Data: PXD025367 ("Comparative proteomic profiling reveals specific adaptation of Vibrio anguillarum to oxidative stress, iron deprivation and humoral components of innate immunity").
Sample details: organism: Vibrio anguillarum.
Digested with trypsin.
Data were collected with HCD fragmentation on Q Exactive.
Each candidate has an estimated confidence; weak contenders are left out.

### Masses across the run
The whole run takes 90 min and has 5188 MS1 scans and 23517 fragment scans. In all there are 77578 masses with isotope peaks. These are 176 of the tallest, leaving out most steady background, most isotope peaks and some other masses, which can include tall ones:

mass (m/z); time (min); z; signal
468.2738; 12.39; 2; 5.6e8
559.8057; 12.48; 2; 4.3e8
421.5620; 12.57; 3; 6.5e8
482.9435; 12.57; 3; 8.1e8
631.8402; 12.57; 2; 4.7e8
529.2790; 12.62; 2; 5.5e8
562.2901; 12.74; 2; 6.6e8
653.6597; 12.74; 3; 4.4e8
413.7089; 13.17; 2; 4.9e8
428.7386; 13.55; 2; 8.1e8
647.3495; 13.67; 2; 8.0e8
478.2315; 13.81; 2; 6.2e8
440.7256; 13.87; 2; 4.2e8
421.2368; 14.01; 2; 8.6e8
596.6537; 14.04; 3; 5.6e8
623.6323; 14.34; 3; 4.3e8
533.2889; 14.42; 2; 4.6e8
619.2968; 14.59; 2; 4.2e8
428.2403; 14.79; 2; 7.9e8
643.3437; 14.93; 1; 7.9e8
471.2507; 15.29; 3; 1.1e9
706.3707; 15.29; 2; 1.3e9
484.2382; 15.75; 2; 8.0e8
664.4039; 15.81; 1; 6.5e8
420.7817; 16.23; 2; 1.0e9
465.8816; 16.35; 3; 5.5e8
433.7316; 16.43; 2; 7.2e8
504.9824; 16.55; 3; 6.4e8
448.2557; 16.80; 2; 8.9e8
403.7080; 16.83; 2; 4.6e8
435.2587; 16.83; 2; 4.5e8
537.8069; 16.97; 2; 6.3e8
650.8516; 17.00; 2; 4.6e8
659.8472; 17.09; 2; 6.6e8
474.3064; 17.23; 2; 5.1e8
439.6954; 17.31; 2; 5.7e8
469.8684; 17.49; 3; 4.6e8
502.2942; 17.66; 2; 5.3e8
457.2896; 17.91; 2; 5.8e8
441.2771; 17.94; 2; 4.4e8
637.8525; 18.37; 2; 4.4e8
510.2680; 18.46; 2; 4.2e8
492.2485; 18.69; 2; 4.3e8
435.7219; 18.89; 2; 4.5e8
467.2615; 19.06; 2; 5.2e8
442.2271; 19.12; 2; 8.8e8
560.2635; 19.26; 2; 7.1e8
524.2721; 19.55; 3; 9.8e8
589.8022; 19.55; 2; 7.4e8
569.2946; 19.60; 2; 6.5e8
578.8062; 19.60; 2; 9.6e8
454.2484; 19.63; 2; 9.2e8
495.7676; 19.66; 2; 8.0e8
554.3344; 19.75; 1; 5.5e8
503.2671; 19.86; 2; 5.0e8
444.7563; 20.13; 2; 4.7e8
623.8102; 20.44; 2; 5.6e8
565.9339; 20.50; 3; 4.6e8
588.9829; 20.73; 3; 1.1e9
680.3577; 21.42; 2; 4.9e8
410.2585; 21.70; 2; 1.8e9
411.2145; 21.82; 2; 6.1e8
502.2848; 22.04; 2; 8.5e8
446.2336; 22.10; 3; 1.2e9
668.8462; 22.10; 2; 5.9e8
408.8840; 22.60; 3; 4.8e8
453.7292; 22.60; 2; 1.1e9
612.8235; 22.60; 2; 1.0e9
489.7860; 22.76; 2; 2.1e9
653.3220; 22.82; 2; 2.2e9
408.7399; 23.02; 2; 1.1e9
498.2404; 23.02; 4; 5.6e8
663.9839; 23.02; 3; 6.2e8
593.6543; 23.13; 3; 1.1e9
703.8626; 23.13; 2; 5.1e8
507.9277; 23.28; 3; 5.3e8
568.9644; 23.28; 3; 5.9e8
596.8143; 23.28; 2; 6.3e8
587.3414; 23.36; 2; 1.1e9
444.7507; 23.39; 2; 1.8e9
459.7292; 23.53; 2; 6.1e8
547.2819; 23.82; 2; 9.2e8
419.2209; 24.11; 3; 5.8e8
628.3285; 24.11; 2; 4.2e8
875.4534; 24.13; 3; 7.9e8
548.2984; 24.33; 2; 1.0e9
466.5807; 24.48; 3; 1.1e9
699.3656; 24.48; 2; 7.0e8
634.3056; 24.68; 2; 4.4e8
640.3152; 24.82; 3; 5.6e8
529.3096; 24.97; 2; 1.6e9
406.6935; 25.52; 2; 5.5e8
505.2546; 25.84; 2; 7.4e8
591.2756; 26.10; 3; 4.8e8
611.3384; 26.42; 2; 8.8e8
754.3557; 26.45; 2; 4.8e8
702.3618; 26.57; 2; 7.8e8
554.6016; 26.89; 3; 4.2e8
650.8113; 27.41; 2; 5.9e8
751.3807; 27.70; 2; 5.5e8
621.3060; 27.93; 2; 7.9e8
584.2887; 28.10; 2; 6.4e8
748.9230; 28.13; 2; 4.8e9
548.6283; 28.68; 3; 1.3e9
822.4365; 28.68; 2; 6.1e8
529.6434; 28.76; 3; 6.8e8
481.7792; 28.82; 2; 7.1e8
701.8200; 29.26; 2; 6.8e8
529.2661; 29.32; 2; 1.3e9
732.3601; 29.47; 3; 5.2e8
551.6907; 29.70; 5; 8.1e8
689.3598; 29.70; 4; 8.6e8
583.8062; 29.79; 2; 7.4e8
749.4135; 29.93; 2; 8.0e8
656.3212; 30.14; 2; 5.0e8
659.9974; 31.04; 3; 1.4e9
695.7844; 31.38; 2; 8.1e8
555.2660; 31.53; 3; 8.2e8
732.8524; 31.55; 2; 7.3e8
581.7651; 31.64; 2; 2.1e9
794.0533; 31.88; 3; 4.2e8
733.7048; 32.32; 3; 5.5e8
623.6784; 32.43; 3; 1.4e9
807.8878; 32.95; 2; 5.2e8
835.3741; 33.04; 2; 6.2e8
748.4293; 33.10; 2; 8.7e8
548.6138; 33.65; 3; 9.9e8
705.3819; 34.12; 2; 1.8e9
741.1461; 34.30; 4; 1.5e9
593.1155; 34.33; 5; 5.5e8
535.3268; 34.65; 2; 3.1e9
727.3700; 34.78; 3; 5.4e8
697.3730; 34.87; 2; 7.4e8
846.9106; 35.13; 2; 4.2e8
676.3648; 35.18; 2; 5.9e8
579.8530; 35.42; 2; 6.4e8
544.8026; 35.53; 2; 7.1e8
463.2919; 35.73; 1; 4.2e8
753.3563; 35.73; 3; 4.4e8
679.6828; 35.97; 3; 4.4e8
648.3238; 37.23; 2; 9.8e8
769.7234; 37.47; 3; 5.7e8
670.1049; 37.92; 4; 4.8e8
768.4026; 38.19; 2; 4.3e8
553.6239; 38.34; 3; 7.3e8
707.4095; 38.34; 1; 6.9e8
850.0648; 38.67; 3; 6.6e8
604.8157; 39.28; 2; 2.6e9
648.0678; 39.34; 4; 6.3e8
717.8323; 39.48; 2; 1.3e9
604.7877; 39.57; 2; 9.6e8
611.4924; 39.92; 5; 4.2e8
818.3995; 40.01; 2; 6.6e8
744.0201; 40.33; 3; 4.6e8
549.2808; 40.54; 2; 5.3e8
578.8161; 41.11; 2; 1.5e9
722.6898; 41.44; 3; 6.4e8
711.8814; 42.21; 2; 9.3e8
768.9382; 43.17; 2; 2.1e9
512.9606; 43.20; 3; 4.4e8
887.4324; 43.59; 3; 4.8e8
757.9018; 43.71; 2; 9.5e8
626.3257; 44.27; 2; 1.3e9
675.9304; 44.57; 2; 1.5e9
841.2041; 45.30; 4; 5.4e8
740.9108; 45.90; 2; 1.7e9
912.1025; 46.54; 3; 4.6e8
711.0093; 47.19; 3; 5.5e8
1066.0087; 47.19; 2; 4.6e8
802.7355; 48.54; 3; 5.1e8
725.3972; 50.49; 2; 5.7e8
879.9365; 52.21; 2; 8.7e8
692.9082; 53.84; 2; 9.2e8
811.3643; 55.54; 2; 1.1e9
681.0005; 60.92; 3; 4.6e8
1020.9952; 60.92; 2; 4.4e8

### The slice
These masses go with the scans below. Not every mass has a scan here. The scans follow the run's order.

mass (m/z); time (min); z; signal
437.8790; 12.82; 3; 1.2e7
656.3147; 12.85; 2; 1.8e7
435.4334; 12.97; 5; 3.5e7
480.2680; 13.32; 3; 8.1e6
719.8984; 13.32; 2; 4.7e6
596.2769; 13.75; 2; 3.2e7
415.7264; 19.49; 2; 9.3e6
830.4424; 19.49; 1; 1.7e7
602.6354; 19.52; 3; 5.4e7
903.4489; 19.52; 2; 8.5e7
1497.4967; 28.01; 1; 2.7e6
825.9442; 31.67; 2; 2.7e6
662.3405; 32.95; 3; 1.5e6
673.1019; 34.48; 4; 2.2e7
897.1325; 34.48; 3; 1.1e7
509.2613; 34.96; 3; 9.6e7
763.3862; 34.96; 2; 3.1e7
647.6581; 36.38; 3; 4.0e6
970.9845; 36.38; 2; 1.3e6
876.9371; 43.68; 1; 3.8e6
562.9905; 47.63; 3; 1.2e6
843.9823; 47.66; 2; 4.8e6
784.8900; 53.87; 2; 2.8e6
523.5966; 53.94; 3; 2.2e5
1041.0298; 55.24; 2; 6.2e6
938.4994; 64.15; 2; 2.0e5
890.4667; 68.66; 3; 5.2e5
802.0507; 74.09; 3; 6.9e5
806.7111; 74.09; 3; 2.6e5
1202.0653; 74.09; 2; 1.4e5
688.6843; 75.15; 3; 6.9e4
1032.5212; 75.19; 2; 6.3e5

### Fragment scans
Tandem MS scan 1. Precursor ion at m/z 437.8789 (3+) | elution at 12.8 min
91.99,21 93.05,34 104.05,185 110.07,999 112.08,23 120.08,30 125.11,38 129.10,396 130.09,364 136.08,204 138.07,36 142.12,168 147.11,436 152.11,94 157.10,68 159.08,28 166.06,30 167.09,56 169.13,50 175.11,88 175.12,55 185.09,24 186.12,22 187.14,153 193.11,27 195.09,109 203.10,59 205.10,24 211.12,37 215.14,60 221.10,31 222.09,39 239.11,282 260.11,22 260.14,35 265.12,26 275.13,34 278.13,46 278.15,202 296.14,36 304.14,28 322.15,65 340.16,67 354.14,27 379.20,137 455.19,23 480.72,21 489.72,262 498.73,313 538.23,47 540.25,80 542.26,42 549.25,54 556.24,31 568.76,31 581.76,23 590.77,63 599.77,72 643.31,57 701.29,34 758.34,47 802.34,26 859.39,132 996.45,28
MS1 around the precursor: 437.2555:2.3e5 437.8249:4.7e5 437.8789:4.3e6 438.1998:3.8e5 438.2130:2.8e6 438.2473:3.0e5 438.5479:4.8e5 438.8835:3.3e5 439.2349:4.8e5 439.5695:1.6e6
Explained peaks: 104.05 imm. M, 110.07 imm. H, 129.10 y1-H2O, 130.09 y1-NH3, 136.08 imm. Y, 147.11 y1, 175.11 int. TT-CO, 185.09 int. TT-H2O, 187.14 a2, 203.10 int. TT, 211.12 int. TH-CO, 215.14 b2, 221.10 int. TH-H2O, 239.11 int. TH, 260.14 y2-H2O, 265.12 int. TY, 278.15 y2, 322.15 int. TTH-H2O, 340.16 int. TTH, 354.14 int. HTD, 379.20 y3, 455.19 int. THTD, 489.72 y8-H2O^2+, 498.73 y8^2+, 540.25 y9-H2O^2+, 542.26 y4, 549.25 y9^2+, 590.77 y10-H2O^2+, 599.77 y10^2+, 643.31 y5, 758.34 y6, 859.39 y7, 996.45 y8
Sequences that fit:
1. LTTHTDTYTMK 0.99

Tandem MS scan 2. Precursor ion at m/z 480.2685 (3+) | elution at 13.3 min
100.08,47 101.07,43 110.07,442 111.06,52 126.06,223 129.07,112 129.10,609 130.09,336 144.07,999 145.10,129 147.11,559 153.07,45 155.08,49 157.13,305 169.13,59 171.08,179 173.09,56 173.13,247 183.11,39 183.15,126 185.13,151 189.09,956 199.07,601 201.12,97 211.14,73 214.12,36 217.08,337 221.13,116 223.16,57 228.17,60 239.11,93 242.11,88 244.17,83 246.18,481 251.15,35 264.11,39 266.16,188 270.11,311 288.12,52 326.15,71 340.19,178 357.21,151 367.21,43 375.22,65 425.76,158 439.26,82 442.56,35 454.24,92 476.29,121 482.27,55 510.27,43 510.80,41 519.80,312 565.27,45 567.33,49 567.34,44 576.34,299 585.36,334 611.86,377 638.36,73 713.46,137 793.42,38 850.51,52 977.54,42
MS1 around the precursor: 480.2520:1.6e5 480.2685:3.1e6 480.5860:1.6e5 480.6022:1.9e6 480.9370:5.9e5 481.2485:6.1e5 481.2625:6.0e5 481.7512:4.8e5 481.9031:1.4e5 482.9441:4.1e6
Explained peaks: 110.07 imm. H, 129.10 y1-H2O, 130.09 y1-NH3, 145.10 int. TA-CO, 147.11 y1, 155.08 int. TA-H2O, 157.13 int. AL-CO, 173.09 int. TA, 173.13 int. LS-CO, 183.11 int. LS-H2O, 183.15 int. PI-CO, 185.13 int. AL, 189.09 a2, 199.07 b2-H2O, 201.12 int. LS, 211.14 int. PI, 217.08 b2, 228.17 y2-H2O, 239.11 int. TH, 246.18 y2, 266.16 int. HK, 270.11 b3-H2O, 288.12 b3, 326.15 int. STH, 340.19 int. PIE, 357.21 y3-H2O, 367.21 int. THK, 375.22 y3, 425.76 y7^2+, 439.26 int. PIEV, 454.24 int. STHK, 476.29 y8^2+, 510.80 y9-H2O^2+, 519.80 y9^2+, 576.34 y10^2+, 585.36 y5, 611.86 y11^2+, 713.46 y6, 850.51 y7
Sequences that fit:
1. DTALSTHKPIEVK 0.99

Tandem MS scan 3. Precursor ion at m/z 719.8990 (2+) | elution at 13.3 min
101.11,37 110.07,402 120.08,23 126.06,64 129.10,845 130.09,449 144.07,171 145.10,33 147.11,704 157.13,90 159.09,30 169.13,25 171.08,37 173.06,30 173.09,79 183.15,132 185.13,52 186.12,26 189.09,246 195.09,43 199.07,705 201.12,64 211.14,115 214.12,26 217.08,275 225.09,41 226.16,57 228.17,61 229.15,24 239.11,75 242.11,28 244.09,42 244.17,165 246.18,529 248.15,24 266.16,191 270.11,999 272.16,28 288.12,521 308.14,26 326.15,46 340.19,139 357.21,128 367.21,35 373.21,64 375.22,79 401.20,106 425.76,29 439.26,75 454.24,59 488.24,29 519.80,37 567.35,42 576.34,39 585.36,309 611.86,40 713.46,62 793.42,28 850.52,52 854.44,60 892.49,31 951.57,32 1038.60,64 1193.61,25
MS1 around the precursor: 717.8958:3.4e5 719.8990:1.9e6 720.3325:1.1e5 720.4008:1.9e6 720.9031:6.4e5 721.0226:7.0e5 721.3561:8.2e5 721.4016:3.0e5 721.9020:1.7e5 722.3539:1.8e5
Same neutral mass as scan 2, in a different charge state and at about the same time. The peaks in common include scan 2's y3, y5, y6, y7, y7^2+, y9^2+, y10^2+ and y11^2+.
Explained peaks: 101.11 imm. K, 110.07 imm. H, 129.10 y1-H2O, 130.09 y1-NH3, 145.10 int. TA-CO, 147.11 y1, 157.13 int. AL-CO, 173.09 int. TA, 183.15 int. PI-CO, 185.13 int. AL, 189.09 a2, 199.07 b2-H2O, 201.12 int. LS, 211.14 int. PI, 217.08 b2, 226.16 int. KP, 228.17 y2-H2O, 229.15 y2-NH3, 239.11 int. TH, 246.18 y2, 266.16 int. HK, 270.11 b3-H2O, 272.16 int. ALS, 288.12 b3, 308.14 int. STH-H2O, 326.15 int. STH, 340.19 int. PIE, 357.21 y3-H2O, 367.21 int. THK, 373.21 a4, 375.22 y3, 401.20 b4, 425.76 y7^2+, 439.26 int. PIEV, 454.24 int. STHK, 488.24 b5, 519.80 y9^2+, 567.35 y5-H2O, 576.34 y10^2+, 585.36 y5, 611.86 y11^2+, 713.46 y6, 850.52 y7, 854.44 b8, 951.57 y8, 1038.60 y9, 1193.61 b11
Sequences that fit:
1. DTALSTHKPIEVK 0.99

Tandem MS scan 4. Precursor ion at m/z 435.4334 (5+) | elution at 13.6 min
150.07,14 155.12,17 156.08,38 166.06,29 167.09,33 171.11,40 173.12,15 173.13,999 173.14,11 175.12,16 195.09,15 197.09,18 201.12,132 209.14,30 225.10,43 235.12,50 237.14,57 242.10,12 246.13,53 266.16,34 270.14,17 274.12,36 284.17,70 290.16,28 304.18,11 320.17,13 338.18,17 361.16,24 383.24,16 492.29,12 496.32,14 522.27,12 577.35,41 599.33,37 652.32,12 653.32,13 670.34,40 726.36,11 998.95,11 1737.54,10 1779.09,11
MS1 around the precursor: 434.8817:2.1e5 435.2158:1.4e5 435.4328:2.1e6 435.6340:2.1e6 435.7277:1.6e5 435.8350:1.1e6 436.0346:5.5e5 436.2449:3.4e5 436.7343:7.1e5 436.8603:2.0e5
Explained peaks: -
Sequences that fit: none found

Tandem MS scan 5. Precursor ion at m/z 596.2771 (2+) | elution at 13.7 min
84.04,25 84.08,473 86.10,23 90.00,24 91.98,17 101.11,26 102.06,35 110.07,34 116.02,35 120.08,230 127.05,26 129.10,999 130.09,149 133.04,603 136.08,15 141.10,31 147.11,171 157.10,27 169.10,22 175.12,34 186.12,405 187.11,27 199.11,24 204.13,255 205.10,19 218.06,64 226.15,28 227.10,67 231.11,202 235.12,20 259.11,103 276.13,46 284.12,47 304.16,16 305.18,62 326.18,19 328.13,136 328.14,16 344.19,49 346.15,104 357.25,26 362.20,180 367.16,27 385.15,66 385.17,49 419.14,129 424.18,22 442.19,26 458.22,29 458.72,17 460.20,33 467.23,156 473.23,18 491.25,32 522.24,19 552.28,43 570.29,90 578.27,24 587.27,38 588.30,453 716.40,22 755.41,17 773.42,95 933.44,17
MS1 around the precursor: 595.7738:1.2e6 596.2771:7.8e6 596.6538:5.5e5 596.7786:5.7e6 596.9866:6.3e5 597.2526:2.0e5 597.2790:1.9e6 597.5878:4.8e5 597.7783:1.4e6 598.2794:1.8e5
Explained peaks: 84.04 a1, 84.08 imm. K-NH3, 101.11 imm. K, 102.06 imm. E, 120.08 imm. F, 129.10 y1-H2O, 130.09 y1-NH3, 133.04 imm. C(cam), 147.11 y1, 186.12 y2-H2O, 187.11 y2-NH3, 199.11 int. PE-CO, 204.13 y2, 218.06 int. C[Carbamidomethyl]G, 226.15 int. KP, 227.10 int. PE, 231.11 a2, 259.11 b2, 284.12 int. PEG, 305.18 y3, 344.19 y4-H2O, 346.15 int. C[Carbamidomethyl]GK, 362.20 y4, 385.17 int. PEGT, 419.14 b3, 442.19 int. PEGTG, 458.22 y9-H2O^2+, 458.72 y9-NH3^2+, 467.23 y9^2+, 473.23 y5-H2O, 491.25 y5, 570.29 y6-H2O, 587.27 p-H2O^2+, 588.30 y6, 716.40 y7, 755.41 y8-H2O, 773.42 y8, 933.44 y9
Sequences that fit:
1. [Gln->pyro-Glu]-QFC[Carbamidomethyl]GKPEGTGK 0.99

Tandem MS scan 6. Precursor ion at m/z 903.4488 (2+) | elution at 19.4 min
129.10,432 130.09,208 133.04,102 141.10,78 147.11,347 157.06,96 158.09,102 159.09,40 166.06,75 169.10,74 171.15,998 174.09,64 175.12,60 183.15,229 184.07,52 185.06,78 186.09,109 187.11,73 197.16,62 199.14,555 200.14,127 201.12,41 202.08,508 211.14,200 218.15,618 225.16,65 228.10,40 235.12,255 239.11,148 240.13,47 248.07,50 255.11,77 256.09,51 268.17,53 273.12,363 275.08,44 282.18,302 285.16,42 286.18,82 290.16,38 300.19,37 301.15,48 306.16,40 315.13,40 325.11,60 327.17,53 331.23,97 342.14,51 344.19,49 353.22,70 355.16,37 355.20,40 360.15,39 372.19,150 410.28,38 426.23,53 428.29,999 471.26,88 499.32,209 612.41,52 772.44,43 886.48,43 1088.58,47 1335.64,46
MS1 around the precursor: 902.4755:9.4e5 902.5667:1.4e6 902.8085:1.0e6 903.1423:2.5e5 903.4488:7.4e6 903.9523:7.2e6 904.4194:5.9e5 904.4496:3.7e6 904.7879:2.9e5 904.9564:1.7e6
Explained peaks: 129.10 y1-H2O, 130.09 y1-NH3, 133.04 imm. C(cam), 141.10 int. AP-CO, 147.11 y1, 158.09 int. NA-CO, 169.10 int. AP, 171.15 a2, 174.09 int. SN-CO, 183.15 int. PL-CO, 184.07 int. SN-H2O, 186.09 int. NA, 187.11 int. VS, 199.14 b2, 200.14 y2-H2O, 201.12 y2-NH3, 202.08 int. SN, 211.14 int. PL, 218.15 y2, 248.07 int. SC[Carbamidomethyl], 255.11 int. SNA-H2O, 268.17 b3-H2O, 273.12 int. SNA, 275.08 int. NC[Carbamidomethyl], 282.18 int. LAP, 286.18 b3, 301.15 int. VSN, 331.23 y3, 353.22 int. APLA, 360.15 int. SNAS, 372.19 int. VSNA, 410.28 y4-H2O, 428.29 y4, 471.26 b5, 499.32 y5, 612.41 y6, 772.44 y7, 886.48 y8, 1088.58 y10, 1335.64 y12
Sequences that fit:
1. VVSNASC[Carbamidomethyl]TTNC[Carbamidomethyl]LAPLAK 0.60
2. VVSNASC[Carbamidomethyl]TTNC[Carbamidomethyl]LAPIAK 0.40
The I/L forms fit the peaks equally well.

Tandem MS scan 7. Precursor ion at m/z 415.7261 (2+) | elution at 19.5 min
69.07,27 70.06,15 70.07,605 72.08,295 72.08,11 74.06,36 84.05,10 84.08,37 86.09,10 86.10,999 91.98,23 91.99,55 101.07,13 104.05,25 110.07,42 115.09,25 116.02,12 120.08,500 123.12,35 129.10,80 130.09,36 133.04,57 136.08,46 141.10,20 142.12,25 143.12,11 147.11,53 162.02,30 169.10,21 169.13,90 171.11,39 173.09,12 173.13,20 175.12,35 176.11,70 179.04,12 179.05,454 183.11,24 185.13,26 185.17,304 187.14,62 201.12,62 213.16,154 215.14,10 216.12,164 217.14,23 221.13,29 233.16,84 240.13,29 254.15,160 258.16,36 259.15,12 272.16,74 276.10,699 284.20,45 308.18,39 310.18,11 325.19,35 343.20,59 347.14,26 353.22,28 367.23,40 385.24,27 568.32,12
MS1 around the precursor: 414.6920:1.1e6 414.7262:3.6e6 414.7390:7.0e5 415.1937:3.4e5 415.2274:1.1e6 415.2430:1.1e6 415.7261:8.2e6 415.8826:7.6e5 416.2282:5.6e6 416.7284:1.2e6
Explained peaks: 70.07 imm. P, 72.08 imm. V, 74.06 imm. T, 86.10 imm. L/I, 133.04 imm. C(cam), 141.10 int. AP-CO, 143.12 int. VA-CO, 169.10 int. AP, 171.11 int. VA, 173.09 int. AT, 173.13 int. TV-CO, 179.05 y1, 183.11 int. TV-H2O, 185.17 a2, 201.12 int. TV, 213.16 b2, 254.15 int. VAT-H2O, 272.16 int. VAT, 276.10 y2, 284.20 b3, 343.20 int. ATVA, 347.14 y3, 367.23 b4-H2O, 385.24 b4
Sequences that fit:
1. IVATVAPC[Carbamidomethyl] 0.98

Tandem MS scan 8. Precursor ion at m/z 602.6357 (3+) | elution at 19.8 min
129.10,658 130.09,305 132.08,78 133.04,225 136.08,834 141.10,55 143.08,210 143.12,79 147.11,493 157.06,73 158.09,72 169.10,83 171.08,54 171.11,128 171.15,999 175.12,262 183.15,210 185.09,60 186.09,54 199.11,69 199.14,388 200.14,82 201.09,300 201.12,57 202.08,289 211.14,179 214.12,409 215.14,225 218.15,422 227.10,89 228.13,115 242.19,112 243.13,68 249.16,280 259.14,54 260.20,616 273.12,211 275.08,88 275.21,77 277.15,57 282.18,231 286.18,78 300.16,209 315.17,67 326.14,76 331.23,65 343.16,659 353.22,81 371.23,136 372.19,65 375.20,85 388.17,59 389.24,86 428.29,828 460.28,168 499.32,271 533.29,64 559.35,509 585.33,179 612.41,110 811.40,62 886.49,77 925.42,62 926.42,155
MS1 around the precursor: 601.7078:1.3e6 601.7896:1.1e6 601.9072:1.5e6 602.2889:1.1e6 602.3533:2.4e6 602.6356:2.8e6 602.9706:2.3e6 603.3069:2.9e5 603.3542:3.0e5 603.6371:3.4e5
Explained peaks: 129.10 y1-H2O, 130.09 y1-NH3, 133.04 imm. C(cam), 147.11 y1, 171.15 a2, 199.14 b2, 200.14 y2-H2O, 201.12 y2-NH3, 218.15 y2, 273.12 int. SNA, 282.18 int. LAP, 286.18 b3, 331.23 y3, 353.22 int. APLA, 372.19 int. VSNA, 388.17 int. NC[Carbamidomethyl]L, 428.29 y4, 499.32 y5, 612.41 y6, 886.49 y8
Sequences that fit:
1. VVSNASC[Carbamidomethyl]TTNC[Carbamidomethyl]LAPLAK 0.60
2. VVSNASC[Carbamidomethyl]TTNC[Carbamidomethyl]LAPIAK 0.40
The I/L forms fit the peaks equally well.

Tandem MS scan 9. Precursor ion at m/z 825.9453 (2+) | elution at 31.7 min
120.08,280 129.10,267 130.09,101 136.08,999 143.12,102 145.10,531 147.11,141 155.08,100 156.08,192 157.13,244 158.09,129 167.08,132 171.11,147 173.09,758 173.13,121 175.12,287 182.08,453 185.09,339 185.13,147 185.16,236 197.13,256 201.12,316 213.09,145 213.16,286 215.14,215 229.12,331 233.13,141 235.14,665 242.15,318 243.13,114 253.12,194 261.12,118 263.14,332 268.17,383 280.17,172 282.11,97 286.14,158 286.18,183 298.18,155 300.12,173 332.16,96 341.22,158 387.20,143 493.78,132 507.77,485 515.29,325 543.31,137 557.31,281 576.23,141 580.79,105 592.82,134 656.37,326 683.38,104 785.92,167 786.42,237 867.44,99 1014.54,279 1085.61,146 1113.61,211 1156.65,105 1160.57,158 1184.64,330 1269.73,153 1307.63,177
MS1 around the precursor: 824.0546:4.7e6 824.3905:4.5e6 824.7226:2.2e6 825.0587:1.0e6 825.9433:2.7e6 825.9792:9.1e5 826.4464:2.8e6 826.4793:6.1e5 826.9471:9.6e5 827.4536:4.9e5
Explained peaks: 136.08 imm. Y, 182.08 y1, 201.12 a2, 229.12 b2, 242.15 int. AVA, 253.12 y2, 268.17 int. AIT-H2O, 286.14 b3, 286.18 int. AIT, 332.16 int. PYA, 507.77 b9^2+, 557.31 b10^2+, 592.82 b11^2+, 683.38 b6, 1014.54 b9, 1085.61 a10, 1113.61 b10, 1156.65 a11, 1184.64 b11
Sequences that fit:
1. VEGLQRPYAVAITAY 0.99

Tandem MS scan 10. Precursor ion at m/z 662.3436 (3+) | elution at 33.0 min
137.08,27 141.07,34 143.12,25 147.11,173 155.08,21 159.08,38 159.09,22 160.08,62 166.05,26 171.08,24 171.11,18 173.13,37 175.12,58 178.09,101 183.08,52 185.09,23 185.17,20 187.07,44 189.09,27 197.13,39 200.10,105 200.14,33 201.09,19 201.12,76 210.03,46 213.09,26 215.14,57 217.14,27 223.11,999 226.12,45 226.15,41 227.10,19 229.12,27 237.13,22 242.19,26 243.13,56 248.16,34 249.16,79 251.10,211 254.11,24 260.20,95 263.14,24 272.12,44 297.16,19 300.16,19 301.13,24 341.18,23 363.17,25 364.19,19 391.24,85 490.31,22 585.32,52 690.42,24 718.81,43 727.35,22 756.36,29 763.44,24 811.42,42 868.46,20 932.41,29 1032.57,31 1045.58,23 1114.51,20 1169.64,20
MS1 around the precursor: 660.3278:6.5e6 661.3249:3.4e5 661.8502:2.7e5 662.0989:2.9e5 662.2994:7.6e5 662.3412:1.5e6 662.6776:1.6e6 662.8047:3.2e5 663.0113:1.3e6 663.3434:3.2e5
Explained peaks: 147.11 y1, 171.08 int. ST-H2O, 173.13 int. IS-CO, 189.09 int. ST, 201.12 int. IS, 223.11 a2, 229.12 int. DI, 242.19 y2-H2O, 251.10 b2, 260.20 y2, 301.13 int. YH, 364.19 b3, 391.24 y3, 490.31 y4, 585.32 y10^2+, 690.42 y6, 811.42 y14^2+, 1032.57 y9, 1169.64 y10
Sequences that fit:
1. SYISTTYHNDISLVMLK 0.99

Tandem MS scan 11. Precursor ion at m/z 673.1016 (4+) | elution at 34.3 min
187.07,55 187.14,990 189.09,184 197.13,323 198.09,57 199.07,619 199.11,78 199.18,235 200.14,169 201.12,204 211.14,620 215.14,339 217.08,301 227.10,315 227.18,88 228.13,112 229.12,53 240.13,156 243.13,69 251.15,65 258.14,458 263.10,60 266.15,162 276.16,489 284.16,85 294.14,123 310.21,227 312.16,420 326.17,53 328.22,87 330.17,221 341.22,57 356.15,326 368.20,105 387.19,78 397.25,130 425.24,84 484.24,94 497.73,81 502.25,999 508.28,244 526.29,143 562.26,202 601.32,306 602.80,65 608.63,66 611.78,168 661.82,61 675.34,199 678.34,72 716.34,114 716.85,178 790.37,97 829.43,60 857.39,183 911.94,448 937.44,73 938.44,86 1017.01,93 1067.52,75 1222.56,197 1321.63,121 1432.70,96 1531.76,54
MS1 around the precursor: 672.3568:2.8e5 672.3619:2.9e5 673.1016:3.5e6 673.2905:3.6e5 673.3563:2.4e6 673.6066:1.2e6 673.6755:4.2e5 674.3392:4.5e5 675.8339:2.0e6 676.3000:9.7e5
Explained peaks: 187.14 int. LT-CO, 189.09 a2, 197.13 int. VP, 199.07 b2-H2O, 199.11 int. PE-CO, 199.18 int. LL-CO, 201.12 int. SL, 211.14 int. LP, 215.14 int. LT, 217.08 b2, 227.10 int. PE, 227.18 int. LL, 229.12 int. LD, 251.15 int. HL, 258.14 y2-H2O, 276.16 y2, 310.21 int. LLT-H2O, 312.16 b3-H2O, 326.17 int. VPE, 328.22 int. LLT, 330.17 b3, 356.15 int. PEE, 368.20 int. PNR, 387.19 y3-H2O, 425.24 b4-H2O, 484.24 y4-H2O, 502.25 y4, 526.29 b5-H2O, 601.32 y5, 678.34 y18^3+, 716.34 y6, 829.43 y7, 911.94 y16^2+, 1017.01 y18^2+
Sequences that fit:
1. ESLLTLPLPNRPGGYDHLDVPEEK 0.90

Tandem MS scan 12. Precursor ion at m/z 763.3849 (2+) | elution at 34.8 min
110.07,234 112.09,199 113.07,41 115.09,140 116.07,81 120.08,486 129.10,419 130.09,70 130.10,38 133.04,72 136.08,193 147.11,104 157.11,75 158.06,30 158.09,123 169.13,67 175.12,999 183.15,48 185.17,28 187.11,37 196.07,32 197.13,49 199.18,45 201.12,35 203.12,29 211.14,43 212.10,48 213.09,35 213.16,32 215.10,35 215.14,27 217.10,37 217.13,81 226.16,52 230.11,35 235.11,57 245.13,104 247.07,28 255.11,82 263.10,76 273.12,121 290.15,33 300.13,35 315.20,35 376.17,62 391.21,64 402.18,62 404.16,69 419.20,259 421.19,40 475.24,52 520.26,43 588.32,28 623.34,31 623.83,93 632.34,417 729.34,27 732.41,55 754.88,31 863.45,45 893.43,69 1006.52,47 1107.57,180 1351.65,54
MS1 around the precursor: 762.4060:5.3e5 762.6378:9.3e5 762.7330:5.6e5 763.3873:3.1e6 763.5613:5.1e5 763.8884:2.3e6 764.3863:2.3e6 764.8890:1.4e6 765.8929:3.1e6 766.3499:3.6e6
Explained peaks: 112.09 imm. R-NH3, 120.08 imm. F, 157.11 y1-H2O, 158.09 y1-NH3, 175.12 y1, 185.17 int. VI-CO, 213.16 int. VI, 217.13 int. PF-CO, 235.11 a2, 245.13 int. PF, 247.07 int. MD, 263.10 b2, 273.12 y2-NH3, 290.15 y2, 376.17 int. PFM, 391.21 a3, 402.18 b3-NH3, 404.16 y3-NH3, 419.20 b3, 421.19 y3, 475.24 int. PFMV, 520.26 y4, 588.32 int. PFMVI, 623.34 y10-H2O^2+, 623.83 y10-NH3^2+, 632.34 y10^2+, 732.41 y6, 754.88 p-NH3^2+, 863.45 y7, 893.43 b7, 1006.52 b8, 1107.57 y9, 1351.65 b11
Sequences that fit:
1. FDRPFMVIVMDR 0.99

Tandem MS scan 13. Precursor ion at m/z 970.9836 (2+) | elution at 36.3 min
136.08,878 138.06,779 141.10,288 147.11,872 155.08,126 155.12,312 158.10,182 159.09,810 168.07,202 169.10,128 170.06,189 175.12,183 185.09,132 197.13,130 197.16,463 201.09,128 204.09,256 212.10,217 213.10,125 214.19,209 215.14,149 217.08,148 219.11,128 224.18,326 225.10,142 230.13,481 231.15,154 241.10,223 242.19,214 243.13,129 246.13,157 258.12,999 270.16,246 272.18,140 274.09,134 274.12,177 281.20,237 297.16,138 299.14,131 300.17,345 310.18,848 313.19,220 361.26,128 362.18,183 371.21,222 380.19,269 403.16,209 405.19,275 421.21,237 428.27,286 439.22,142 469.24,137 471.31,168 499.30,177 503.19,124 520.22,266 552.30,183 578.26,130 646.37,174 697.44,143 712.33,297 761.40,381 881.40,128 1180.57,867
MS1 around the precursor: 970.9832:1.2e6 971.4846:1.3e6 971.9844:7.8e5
Explained peaks: 136.08 imm. Y, 147.11 y1, 159.09 imm. W, 214.19 a2, 224.18 b2-H2O, 242.19 b2, 299.14 int. PNS, 310.18 y2, 371.21 int. IWA, 403.16 int. C[Carbamidomethyl]LE, 405.19 int. WAF, 421.21 y3-H2O, 428.27 b3, 439.22 y3, 469.24 int. PNSGL, 471.31 a4, 499.30 b4, 520.22 int. WAFD, 552.30 y4, 646.37 b5, 712.33 y5, 761.40 b6, 1180.57 y10
Sequences that fit:
1. KIWAFDPNSGLC[Carbamidomethyl]LEYK 0.99

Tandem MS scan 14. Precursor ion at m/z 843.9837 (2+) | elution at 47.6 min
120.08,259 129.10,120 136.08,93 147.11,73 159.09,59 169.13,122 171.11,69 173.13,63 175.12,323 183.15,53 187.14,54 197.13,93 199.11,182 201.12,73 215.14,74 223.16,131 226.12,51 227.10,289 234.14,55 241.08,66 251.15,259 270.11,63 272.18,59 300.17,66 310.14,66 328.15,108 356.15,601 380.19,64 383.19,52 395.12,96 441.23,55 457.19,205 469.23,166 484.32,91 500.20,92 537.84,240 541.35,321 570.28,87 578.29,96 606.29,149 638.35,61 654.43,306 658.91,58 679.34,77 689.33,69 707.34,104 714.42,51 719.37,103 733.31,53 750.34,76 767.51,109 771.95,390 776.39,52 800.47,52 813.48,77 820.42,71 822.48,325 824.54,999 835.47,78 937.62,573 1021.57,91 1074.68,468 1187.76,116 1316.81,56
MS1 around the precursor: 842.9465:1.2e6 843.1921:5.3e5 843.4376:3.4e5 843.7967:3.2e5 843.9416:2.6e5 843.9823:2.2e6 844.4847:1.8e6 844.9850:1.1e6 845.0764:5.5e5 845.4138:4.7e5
Explained peaks: 169.13 int. PV-CO, 171.11 int. LG, 175.12 y1, 197.13 int. PV, 199.11 int. PE-CO, 223.16 int. LH-CO, 227.10 int. PE, 251.15 int. LH, 356.15 int. PEE, 380.19 int. ELH, 469.23 int. PEEL, 484.32 y4, 500.20 b4, 537.84 y10^2+, 541.35 y5, 606.29 int. PEELH, 654.43 y6, 658.91 y12^2+, 714.42 y13-H2O^2+, 719.37 int. PEELHL, 750.34 b6, 767.51 y7, 771.95 y14^2+, 824.54 y8, 835.47 p-NH3^2+, 937.62 y9, 1074.68 y10, 1187.76 y11, 1316.81 y12
Sequences that fit:
1. [Carbamyl]-TPEELHLGILGPVIR 0.85
2. anything else 0.15

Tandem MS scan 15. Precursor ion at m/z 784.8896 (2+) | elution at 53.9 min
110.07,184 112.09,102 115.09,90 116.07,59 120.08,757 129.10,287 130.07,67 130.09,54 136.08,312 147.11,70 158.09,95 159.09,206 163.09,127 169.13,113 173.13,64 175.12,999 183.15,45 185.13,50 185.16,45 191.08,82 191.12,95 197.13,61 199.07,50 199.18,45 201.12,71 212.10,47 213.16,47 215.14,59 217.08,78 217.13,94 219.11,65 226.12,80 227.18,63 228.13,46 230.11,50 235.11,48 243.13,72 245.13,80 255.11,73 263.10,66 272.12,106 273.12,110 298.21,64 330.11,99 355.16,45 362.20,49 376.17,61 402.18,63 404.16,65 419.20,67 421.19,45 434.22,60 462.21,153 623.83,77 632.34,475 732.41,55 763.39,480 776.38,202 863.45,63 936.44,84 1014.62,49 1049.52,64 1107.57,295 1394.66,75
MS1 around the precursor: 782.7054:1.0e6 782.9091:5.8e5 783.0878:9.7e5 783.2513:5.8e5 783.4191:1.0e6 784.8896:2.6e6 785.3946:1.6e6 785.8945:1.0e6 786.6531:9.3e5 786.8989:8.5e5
Against scan 12, the neutral mass is about 43.01 Da heavier. Recurring here: that scan's y1, y3, y6, y7, y9 and y10^2+. Moved by the same mass: scan 12's b3 to 462.21, b7 to 936.44, b8 to 1049.52, b11 to 1394.66.
Explained peaks: 112.09 imm. R-NH3, 120.08 imm. F, 158.09 y1-NH3, 163.09 a1, 175.12 y1, 185.16 int. VI-CO, 191.08 b1, 213.16 int. VI, 217.13 int. PF-CO, 245.13 int. PF, 273.12 y2-NH3, 376.17 int. PFM, 404.16 y3-NH3, 421.19 y3, 434.22 a3, 462.21 b3, 623.83 y10-NH3^2+, 632.34 y10^2+, 732.41 y6, 776.38 p-NH3^2+, 863.45 y7, 936.44 b7, 1049.52 b8, 1107.57 y9, 1394.66 b11
Sequences that fit:
1. [Carbamyl]-FDRPFMVIVMDR 0.85
2. anything else 0.15

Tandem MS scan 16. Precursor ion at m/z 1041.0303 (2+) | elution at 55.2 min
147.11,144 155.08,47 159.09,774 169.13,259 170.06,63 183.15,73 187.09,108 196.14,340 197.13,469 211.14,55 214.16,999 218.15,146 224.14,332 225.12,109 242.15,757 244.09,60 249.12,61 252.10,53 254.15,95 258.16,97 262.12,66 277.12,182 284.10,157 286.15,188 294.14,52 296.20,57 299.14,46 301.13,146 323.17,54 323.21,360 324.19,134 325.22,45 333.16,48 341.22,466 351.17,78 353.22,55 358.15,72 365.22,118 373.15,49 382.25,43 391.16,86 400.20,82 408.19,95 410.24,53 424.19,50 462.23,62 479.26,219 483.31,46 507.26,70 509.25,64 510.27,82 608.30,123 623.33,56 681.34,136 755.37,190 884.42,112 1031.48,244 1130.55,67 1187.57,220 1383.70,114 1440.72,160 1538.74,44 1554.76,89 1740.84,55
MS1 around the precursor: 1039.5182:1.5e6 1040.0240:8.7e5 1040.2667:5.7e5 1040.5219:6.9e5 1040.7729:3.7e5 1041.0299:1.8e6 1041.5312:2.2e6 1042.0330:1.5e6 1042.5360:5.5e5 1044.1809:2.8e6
Explained peaks: 147.11 y1, 155.08 int. GP, 159.09 imm. W, 169.13 int. PV-CO, 197.13 int. PV, 214.16 a2, 218.15 y2, 224.14 b2-H2O, 225.12 b2-NH3, 242.15 b2, 244.09 int. EN, 249.12 int. FE-CO, 254.15 int. GPV, 258.16 int. VW-CO, 262.12 int. NF, 277.12 int. FE, 286.15 int. VW, 301.13 int. WN, 323.21 b3-H2O, 324.19 b3-NH3, 333.16 int. NFA, 341.22 b3, 353.22 int. PVGV, 358.15 int. WNG, 365.22 y3, 373.15 int. FEN-H2O, 391.16 int. FEN, 400.20 int. VWN, 424.19 int. FEF, 462.23 y4-NH3, 479.26 y4, 510.27 b4-NH3, 608.30 y5, 623.33 b5-H2O, 681.34 b6-NH3, 755.37 y6, 884.42 y7, 1031.48 y8, 1130.55 y9, 1187.57 y10, 1383.70 y12, 1440.72 y13, 1554.76 y14, 1740.84 y15
Sequences that fit:
1. QIVWNGPVGVFEFENFAK 0.99

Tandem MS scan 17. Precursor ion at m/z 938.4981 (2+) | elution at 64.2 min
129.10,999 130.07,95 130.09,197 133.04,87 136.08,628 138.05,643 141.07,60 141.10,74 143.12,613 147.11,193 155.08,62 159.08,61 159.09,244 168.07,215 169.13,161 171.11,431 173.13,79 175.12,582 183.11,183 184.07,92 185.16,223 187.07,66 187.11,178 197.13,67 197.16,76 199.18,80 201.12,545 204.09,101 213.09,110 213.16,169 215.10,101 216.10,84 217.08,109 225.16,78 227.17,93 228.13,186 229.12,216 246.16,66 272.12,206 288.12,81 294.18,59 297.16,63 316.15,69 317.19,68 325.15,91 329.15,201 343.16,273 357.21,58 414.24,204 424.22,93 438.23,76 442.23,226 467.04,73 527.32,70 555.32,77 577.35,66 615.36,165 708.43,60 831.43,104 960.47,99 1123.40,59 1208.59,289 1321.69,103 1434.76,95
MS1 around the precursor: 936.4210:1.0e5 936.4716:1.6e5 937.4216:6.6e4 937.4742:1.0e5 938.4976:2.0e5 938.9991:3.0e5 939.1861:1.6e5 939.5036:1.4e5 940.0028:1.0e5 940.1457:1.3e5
Explained peaks: -
Sequences that fit: unidentified

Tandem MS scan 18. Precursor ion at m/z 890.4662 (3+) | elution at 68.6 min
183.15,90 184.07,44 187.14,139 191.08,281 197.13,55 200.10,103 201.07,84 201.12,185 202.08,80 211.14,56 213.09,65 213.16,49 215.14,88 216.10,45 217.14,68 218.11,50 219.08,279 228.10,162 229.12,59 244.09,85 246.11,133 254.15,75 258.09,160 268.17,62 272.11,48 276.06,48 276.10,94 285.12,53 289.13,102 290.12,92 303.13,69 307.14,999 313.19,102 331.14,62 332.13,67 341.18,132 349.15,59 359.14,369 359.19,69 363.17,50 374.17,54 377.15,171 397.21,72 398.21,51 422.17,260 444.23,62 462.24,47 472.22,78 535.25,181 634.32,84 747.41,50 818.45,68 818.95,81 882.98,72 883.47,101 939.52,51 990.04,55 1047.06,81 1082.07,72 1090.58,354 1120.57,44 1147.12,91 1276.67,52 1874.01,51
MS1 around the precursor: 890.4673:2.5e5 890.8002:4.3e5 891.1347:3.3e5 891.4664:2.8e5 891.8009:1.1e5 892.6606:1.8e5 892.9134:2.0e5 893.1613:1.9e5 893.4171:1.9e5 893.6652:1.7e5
Explained peaks: 184.07 int. SN-H2O, 187.14 int. TI-CO, 191.08 a2, 197.13 int. TI-H2O, 201.07 b2-H2O, 201.12 int. IS, 202.08 int. SN, 213.16 int. LV, 215.14 int. TI, 216.10 int. NT, 219.08 b2, 228.10 int. SGT-H2O, 229.12 int. LD, 246.11 int. SGT, 258.09 b3-H2O, 276.06 int. DC[Carbamidomethyl], 276.10 b3, 285.12 int. SNT-H2O, 289.13 y2-H2O, 290.12 y2-NH3, 303.13 int. SNT, 307.14 y2, 349.15 a4, 359.14 b4-H2O, 359.19 int. SGTI, 374.17 int. PFE, 377.15 b4, 422.17 y3, 472.22 b5-H2O, 535.25 y4, 634.32 y5, 747.41 y6, 818.45 y13^2+, 818.95 y13^2+ isotope, 882.98 y14^2+, 883.47 y14^2+ isotope, 939.52 y15^2+, 990.04 y16^2+, 1047.06 y17^2+, 1082.07 y18-NH3^2+, 1090.58 y18^2+, 1120.57 y9, 1147.12 y19^2+, 1276.67 y10
Sequences that fit:
1. MSGTISNTLEFLVRPFEIVLDC[Carbamidomethyl]K 0.99

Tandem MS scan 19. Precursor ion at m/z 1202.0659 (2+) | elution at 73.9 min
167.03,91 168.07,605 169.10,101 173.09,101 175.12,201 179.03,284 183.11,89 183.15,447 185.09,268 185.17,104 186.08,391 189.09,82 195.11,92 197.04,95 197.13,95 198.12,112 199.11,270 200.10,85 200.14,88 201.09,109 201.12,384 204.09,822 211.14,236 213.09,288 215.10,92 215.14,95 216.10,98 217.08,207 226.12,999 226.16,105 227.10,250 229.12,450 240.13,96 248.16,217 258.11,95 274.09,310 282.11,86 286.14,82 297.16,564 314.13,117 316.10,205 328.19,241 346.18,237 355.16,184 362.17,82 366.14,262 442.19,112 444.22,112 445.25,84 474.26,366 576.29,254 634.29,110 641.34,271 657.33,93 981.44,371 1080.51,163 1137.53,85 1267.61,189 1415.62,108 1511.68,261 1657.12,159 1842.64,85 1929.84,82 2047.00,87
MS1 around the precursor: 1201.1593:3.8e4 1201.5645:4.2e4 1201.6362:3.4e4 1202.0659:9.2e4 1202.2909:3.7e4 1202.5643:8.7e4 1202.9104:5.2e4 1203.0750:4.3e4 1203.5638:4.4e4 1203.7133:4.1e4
Explained peaks: 175.12 y1, 201.12 a2, 229.12 b2, 328.19 b3, 346.18 y3, 445.25 y4, 576.29 y5, 981.44 y8, 1080.51 y9, 1511.68 y12
Sequences that fit:
1. LDVFDTTVNMWVFEEMVNGR selected as M+1 0.90

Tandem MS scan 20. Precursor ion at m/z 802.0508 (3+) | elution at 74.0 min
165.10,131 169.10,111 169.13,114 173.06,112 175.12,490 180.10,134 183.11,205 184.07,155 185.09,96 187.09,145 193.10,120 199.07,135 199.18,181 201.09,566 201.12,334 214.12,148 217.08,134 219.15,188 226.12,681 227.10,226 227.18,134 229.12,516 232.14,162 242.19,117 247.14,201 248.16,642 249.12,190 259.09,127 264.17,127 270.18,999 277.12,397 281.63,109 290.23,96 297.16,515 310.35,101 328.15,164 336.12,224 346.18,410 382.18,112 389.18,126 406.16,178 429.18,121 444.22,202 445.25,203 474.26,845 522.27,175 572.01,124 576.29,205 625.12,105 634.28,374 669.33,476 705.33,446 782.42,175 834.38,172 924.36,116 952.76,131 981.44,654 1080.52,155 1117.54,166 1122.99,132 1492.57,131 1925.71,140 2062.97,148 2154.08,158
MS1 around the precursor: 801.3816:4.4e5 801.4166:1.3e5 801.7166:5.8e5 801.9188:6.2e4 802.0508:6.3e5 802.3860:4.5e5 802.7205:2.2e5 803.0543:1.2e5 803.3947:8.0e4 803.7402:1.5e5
Explained peaks: 175.12 y1, 201.12 a2, 229.12 b2, 232.14 y2, 346.18 y3, 406.16 int. FEE, 445.25 y4, 576.29 y5, 705.33 y6, 834.38 y7, 981.44 y8, 1080.52 y9
Sequences that fit:
1. LDVFDTTVNMWVFEEMVNGR selected as M+2 0.95

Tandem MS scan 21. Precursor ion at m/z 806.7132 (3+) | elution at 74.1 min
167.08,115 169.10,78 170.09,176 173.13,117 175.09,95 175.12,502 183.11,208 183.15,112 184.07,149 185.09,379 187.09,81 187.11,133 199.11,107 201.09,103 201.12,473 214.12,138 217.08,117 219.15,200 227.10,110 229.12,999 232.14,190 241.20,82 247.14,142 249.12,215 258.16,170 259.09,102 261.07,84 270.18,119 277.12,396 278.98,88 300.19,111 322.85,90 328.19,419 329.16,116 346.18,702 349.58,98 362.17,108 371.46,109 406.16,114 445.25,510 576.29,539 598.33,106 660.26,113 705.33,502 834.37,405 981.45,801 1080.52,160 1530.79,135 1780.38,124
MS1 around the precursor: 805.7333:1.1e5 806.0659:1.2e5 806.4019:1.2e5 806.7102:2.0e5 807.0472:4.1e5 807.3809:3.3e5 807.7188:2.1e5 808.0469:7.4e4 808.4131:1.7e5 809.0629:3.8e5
Explained peaks: 175.12 y1, 201.12 a2, 214.12 int. VN, 217.08 int. DT, 219.15 int. VF-CO, 229.12 b2, 232.14 y2, 247.14 int. VF, 249.12 int. FE-CO, 259.09 int. EE, 277.12 int. FE, 300.19 a3, 328.19 b3, 329.16 y3-NH3, 346.18 y3, 362.17 int. DVF, 406.16 int. FEE, 445.25 y4, 576.29 y5, 705.33 y6, 834.37 y7, 981.45 y8, 1080.52 y9
Sequences that fit:
1. LDVFDTTVNM[Oxidation]WVFEEMVNGR 0.98

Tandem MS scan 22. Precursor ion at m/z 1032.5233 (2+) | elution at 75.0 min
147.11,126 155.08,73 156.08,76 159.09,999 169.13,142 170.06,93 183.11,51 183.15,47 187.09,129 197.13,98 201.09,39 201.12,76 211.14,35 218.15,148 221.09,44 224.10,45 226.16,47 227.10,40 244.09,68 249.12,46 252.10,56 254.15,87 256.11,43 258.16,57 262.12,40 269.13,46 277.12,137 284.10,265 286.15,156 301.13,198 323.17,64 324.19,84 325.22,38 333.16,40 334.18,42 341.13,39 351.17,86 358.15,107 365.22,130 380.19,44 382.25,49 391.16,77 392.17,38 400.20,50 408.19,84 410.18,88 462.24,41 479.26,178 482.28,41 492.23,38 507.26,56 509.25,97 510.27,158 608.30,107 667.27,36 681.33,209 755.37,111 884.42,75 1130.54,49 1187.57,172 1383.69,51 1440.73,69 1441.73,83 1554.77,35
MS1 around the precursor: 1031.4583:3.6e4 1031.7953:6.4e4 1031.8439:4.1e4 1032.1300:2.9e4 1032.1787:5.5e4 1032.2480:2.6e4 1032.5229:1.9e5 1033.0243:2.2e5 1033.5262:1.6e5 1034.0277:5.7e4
Compared with scan 16, this peptide measures about 17.01 Da lighter. Recurring here: that scan's y5, y6, y7, y9, y10, y12, y13 and y14.
Explained peaks: 147.11 y1, 155.08 int. GP, 159.09 imm. W, 197.13 a2, 201.12 y2-NH3, 218.15 y2, 244.09 int. EN, 249.12 int. FE-CO, 254.15 int. GPV, 258.16 int. VW-CO, 262.12 int. NF, 269.13 int. NGP, 277.12 int. FE, 286.15 int. VW, 301.13 int. WN, 324.19 b3, 333.16 int. NFA, 358.15 int. WNG, 365.22 y3, 391.16 int. FEN, 400.20 int. VWN, 462.24 y4-NH3, 479.26 y4, 482.28 a4, 510.27 b4, 608.30 y5, 681.33 b6, 755.37 y6, 884.42 y7, 1130.54 y9, 1187.57 y10, 1383.69 y12, 1440.73 y13, 1441.73 y13 isotope, 1554.77 y14
Sequences that fit:
1. [Gln->pyro-Glu]-QIVWNGPVGVFEFENFAK 0.90

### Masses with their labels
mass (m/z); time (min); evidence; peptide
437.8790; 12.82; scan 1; LTTHTDTYTMK
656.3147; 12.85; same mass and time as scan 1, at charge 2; LTTHTDTYTMK
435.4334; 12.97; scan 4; unknown
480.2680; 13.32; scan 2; DTALSTHKPIEVK
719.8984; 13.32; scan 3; DTALSTHKPIEVK
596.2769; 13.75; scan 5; [Gln->pyro-Glu]-QFC[Carbamidomethyl]GKPEGTGK
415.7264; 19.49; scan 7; IVATVAPC[Carbamidomethyl]
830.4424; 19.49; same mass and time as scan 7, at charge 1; IVATVAPC[Carbamidomethyl]
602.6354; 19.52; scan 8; VVSNASC[Carbamidomethyl]TTNC[Carbamidomethyl]LAPLAK (I or L uncertain)
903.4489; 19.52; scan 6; VVSNASC[Carbamidomethyl]TTNC[Carbamidomethyl]LAPLAK (I or L uncertain)
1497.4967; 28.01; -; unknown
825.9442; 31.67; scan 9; VEGLQRPYAVAITAY
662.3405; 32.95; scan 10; SYISTTYHNDISLVMLK
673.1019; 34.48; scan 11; ESLLTLPLPNRPGGYDHLDVPEEK
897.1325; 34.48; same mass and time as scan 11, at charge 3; ESLLTLPLPNRPGGYDHLDVPEEK
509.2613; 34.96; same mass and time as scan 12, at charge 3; FDRPFMVIVMDR
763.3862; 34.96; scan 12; FDRPFMVIVMDR
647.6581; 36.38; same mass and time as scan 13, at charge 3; KIWAFDPNSGLC[Carbamidomethyl]LEYK
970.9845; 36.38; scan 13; KIWAFDPNSGLC[Carbamidomethyl]LEYK
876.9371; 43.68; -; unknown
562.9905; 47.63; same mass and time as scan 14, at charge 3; [Carbamyl]-TPEELHLGILGPVIR
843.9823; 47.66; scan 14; [Carbamyl]-TPEELHLGILGPVIR
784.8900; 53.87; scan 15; [Carbamyl]-FDRPFMVIVMDR
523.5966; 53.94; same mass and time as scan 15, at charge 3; [Carbamyl]-FDRPFMVIVMDR
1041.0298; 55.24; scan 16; QIVWNGPVGVFEFENFAK
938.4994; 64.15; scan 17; unknown
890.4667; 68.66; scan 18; MSGTISNTLEFLVRPFEIVLDC[Carbamidomethyl]K
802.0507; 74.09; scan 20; LDVFDTTVNMWVFEEMVNGR selected as M+2
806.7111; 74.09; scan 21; LDVFDTTVNM[Oxidation]WVFEEMVNGR
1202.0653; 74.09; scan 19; LDVFDTTVNMWVFEEMVNGR selected as M+1
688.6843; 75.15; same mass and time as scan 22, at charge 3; [Gln->pyro-Glu]-QIVWNGPVGVFEFENFAK
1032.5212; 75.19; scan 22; [Gln->pyro-Glu]-QIVWNGPVGVFEFENFAK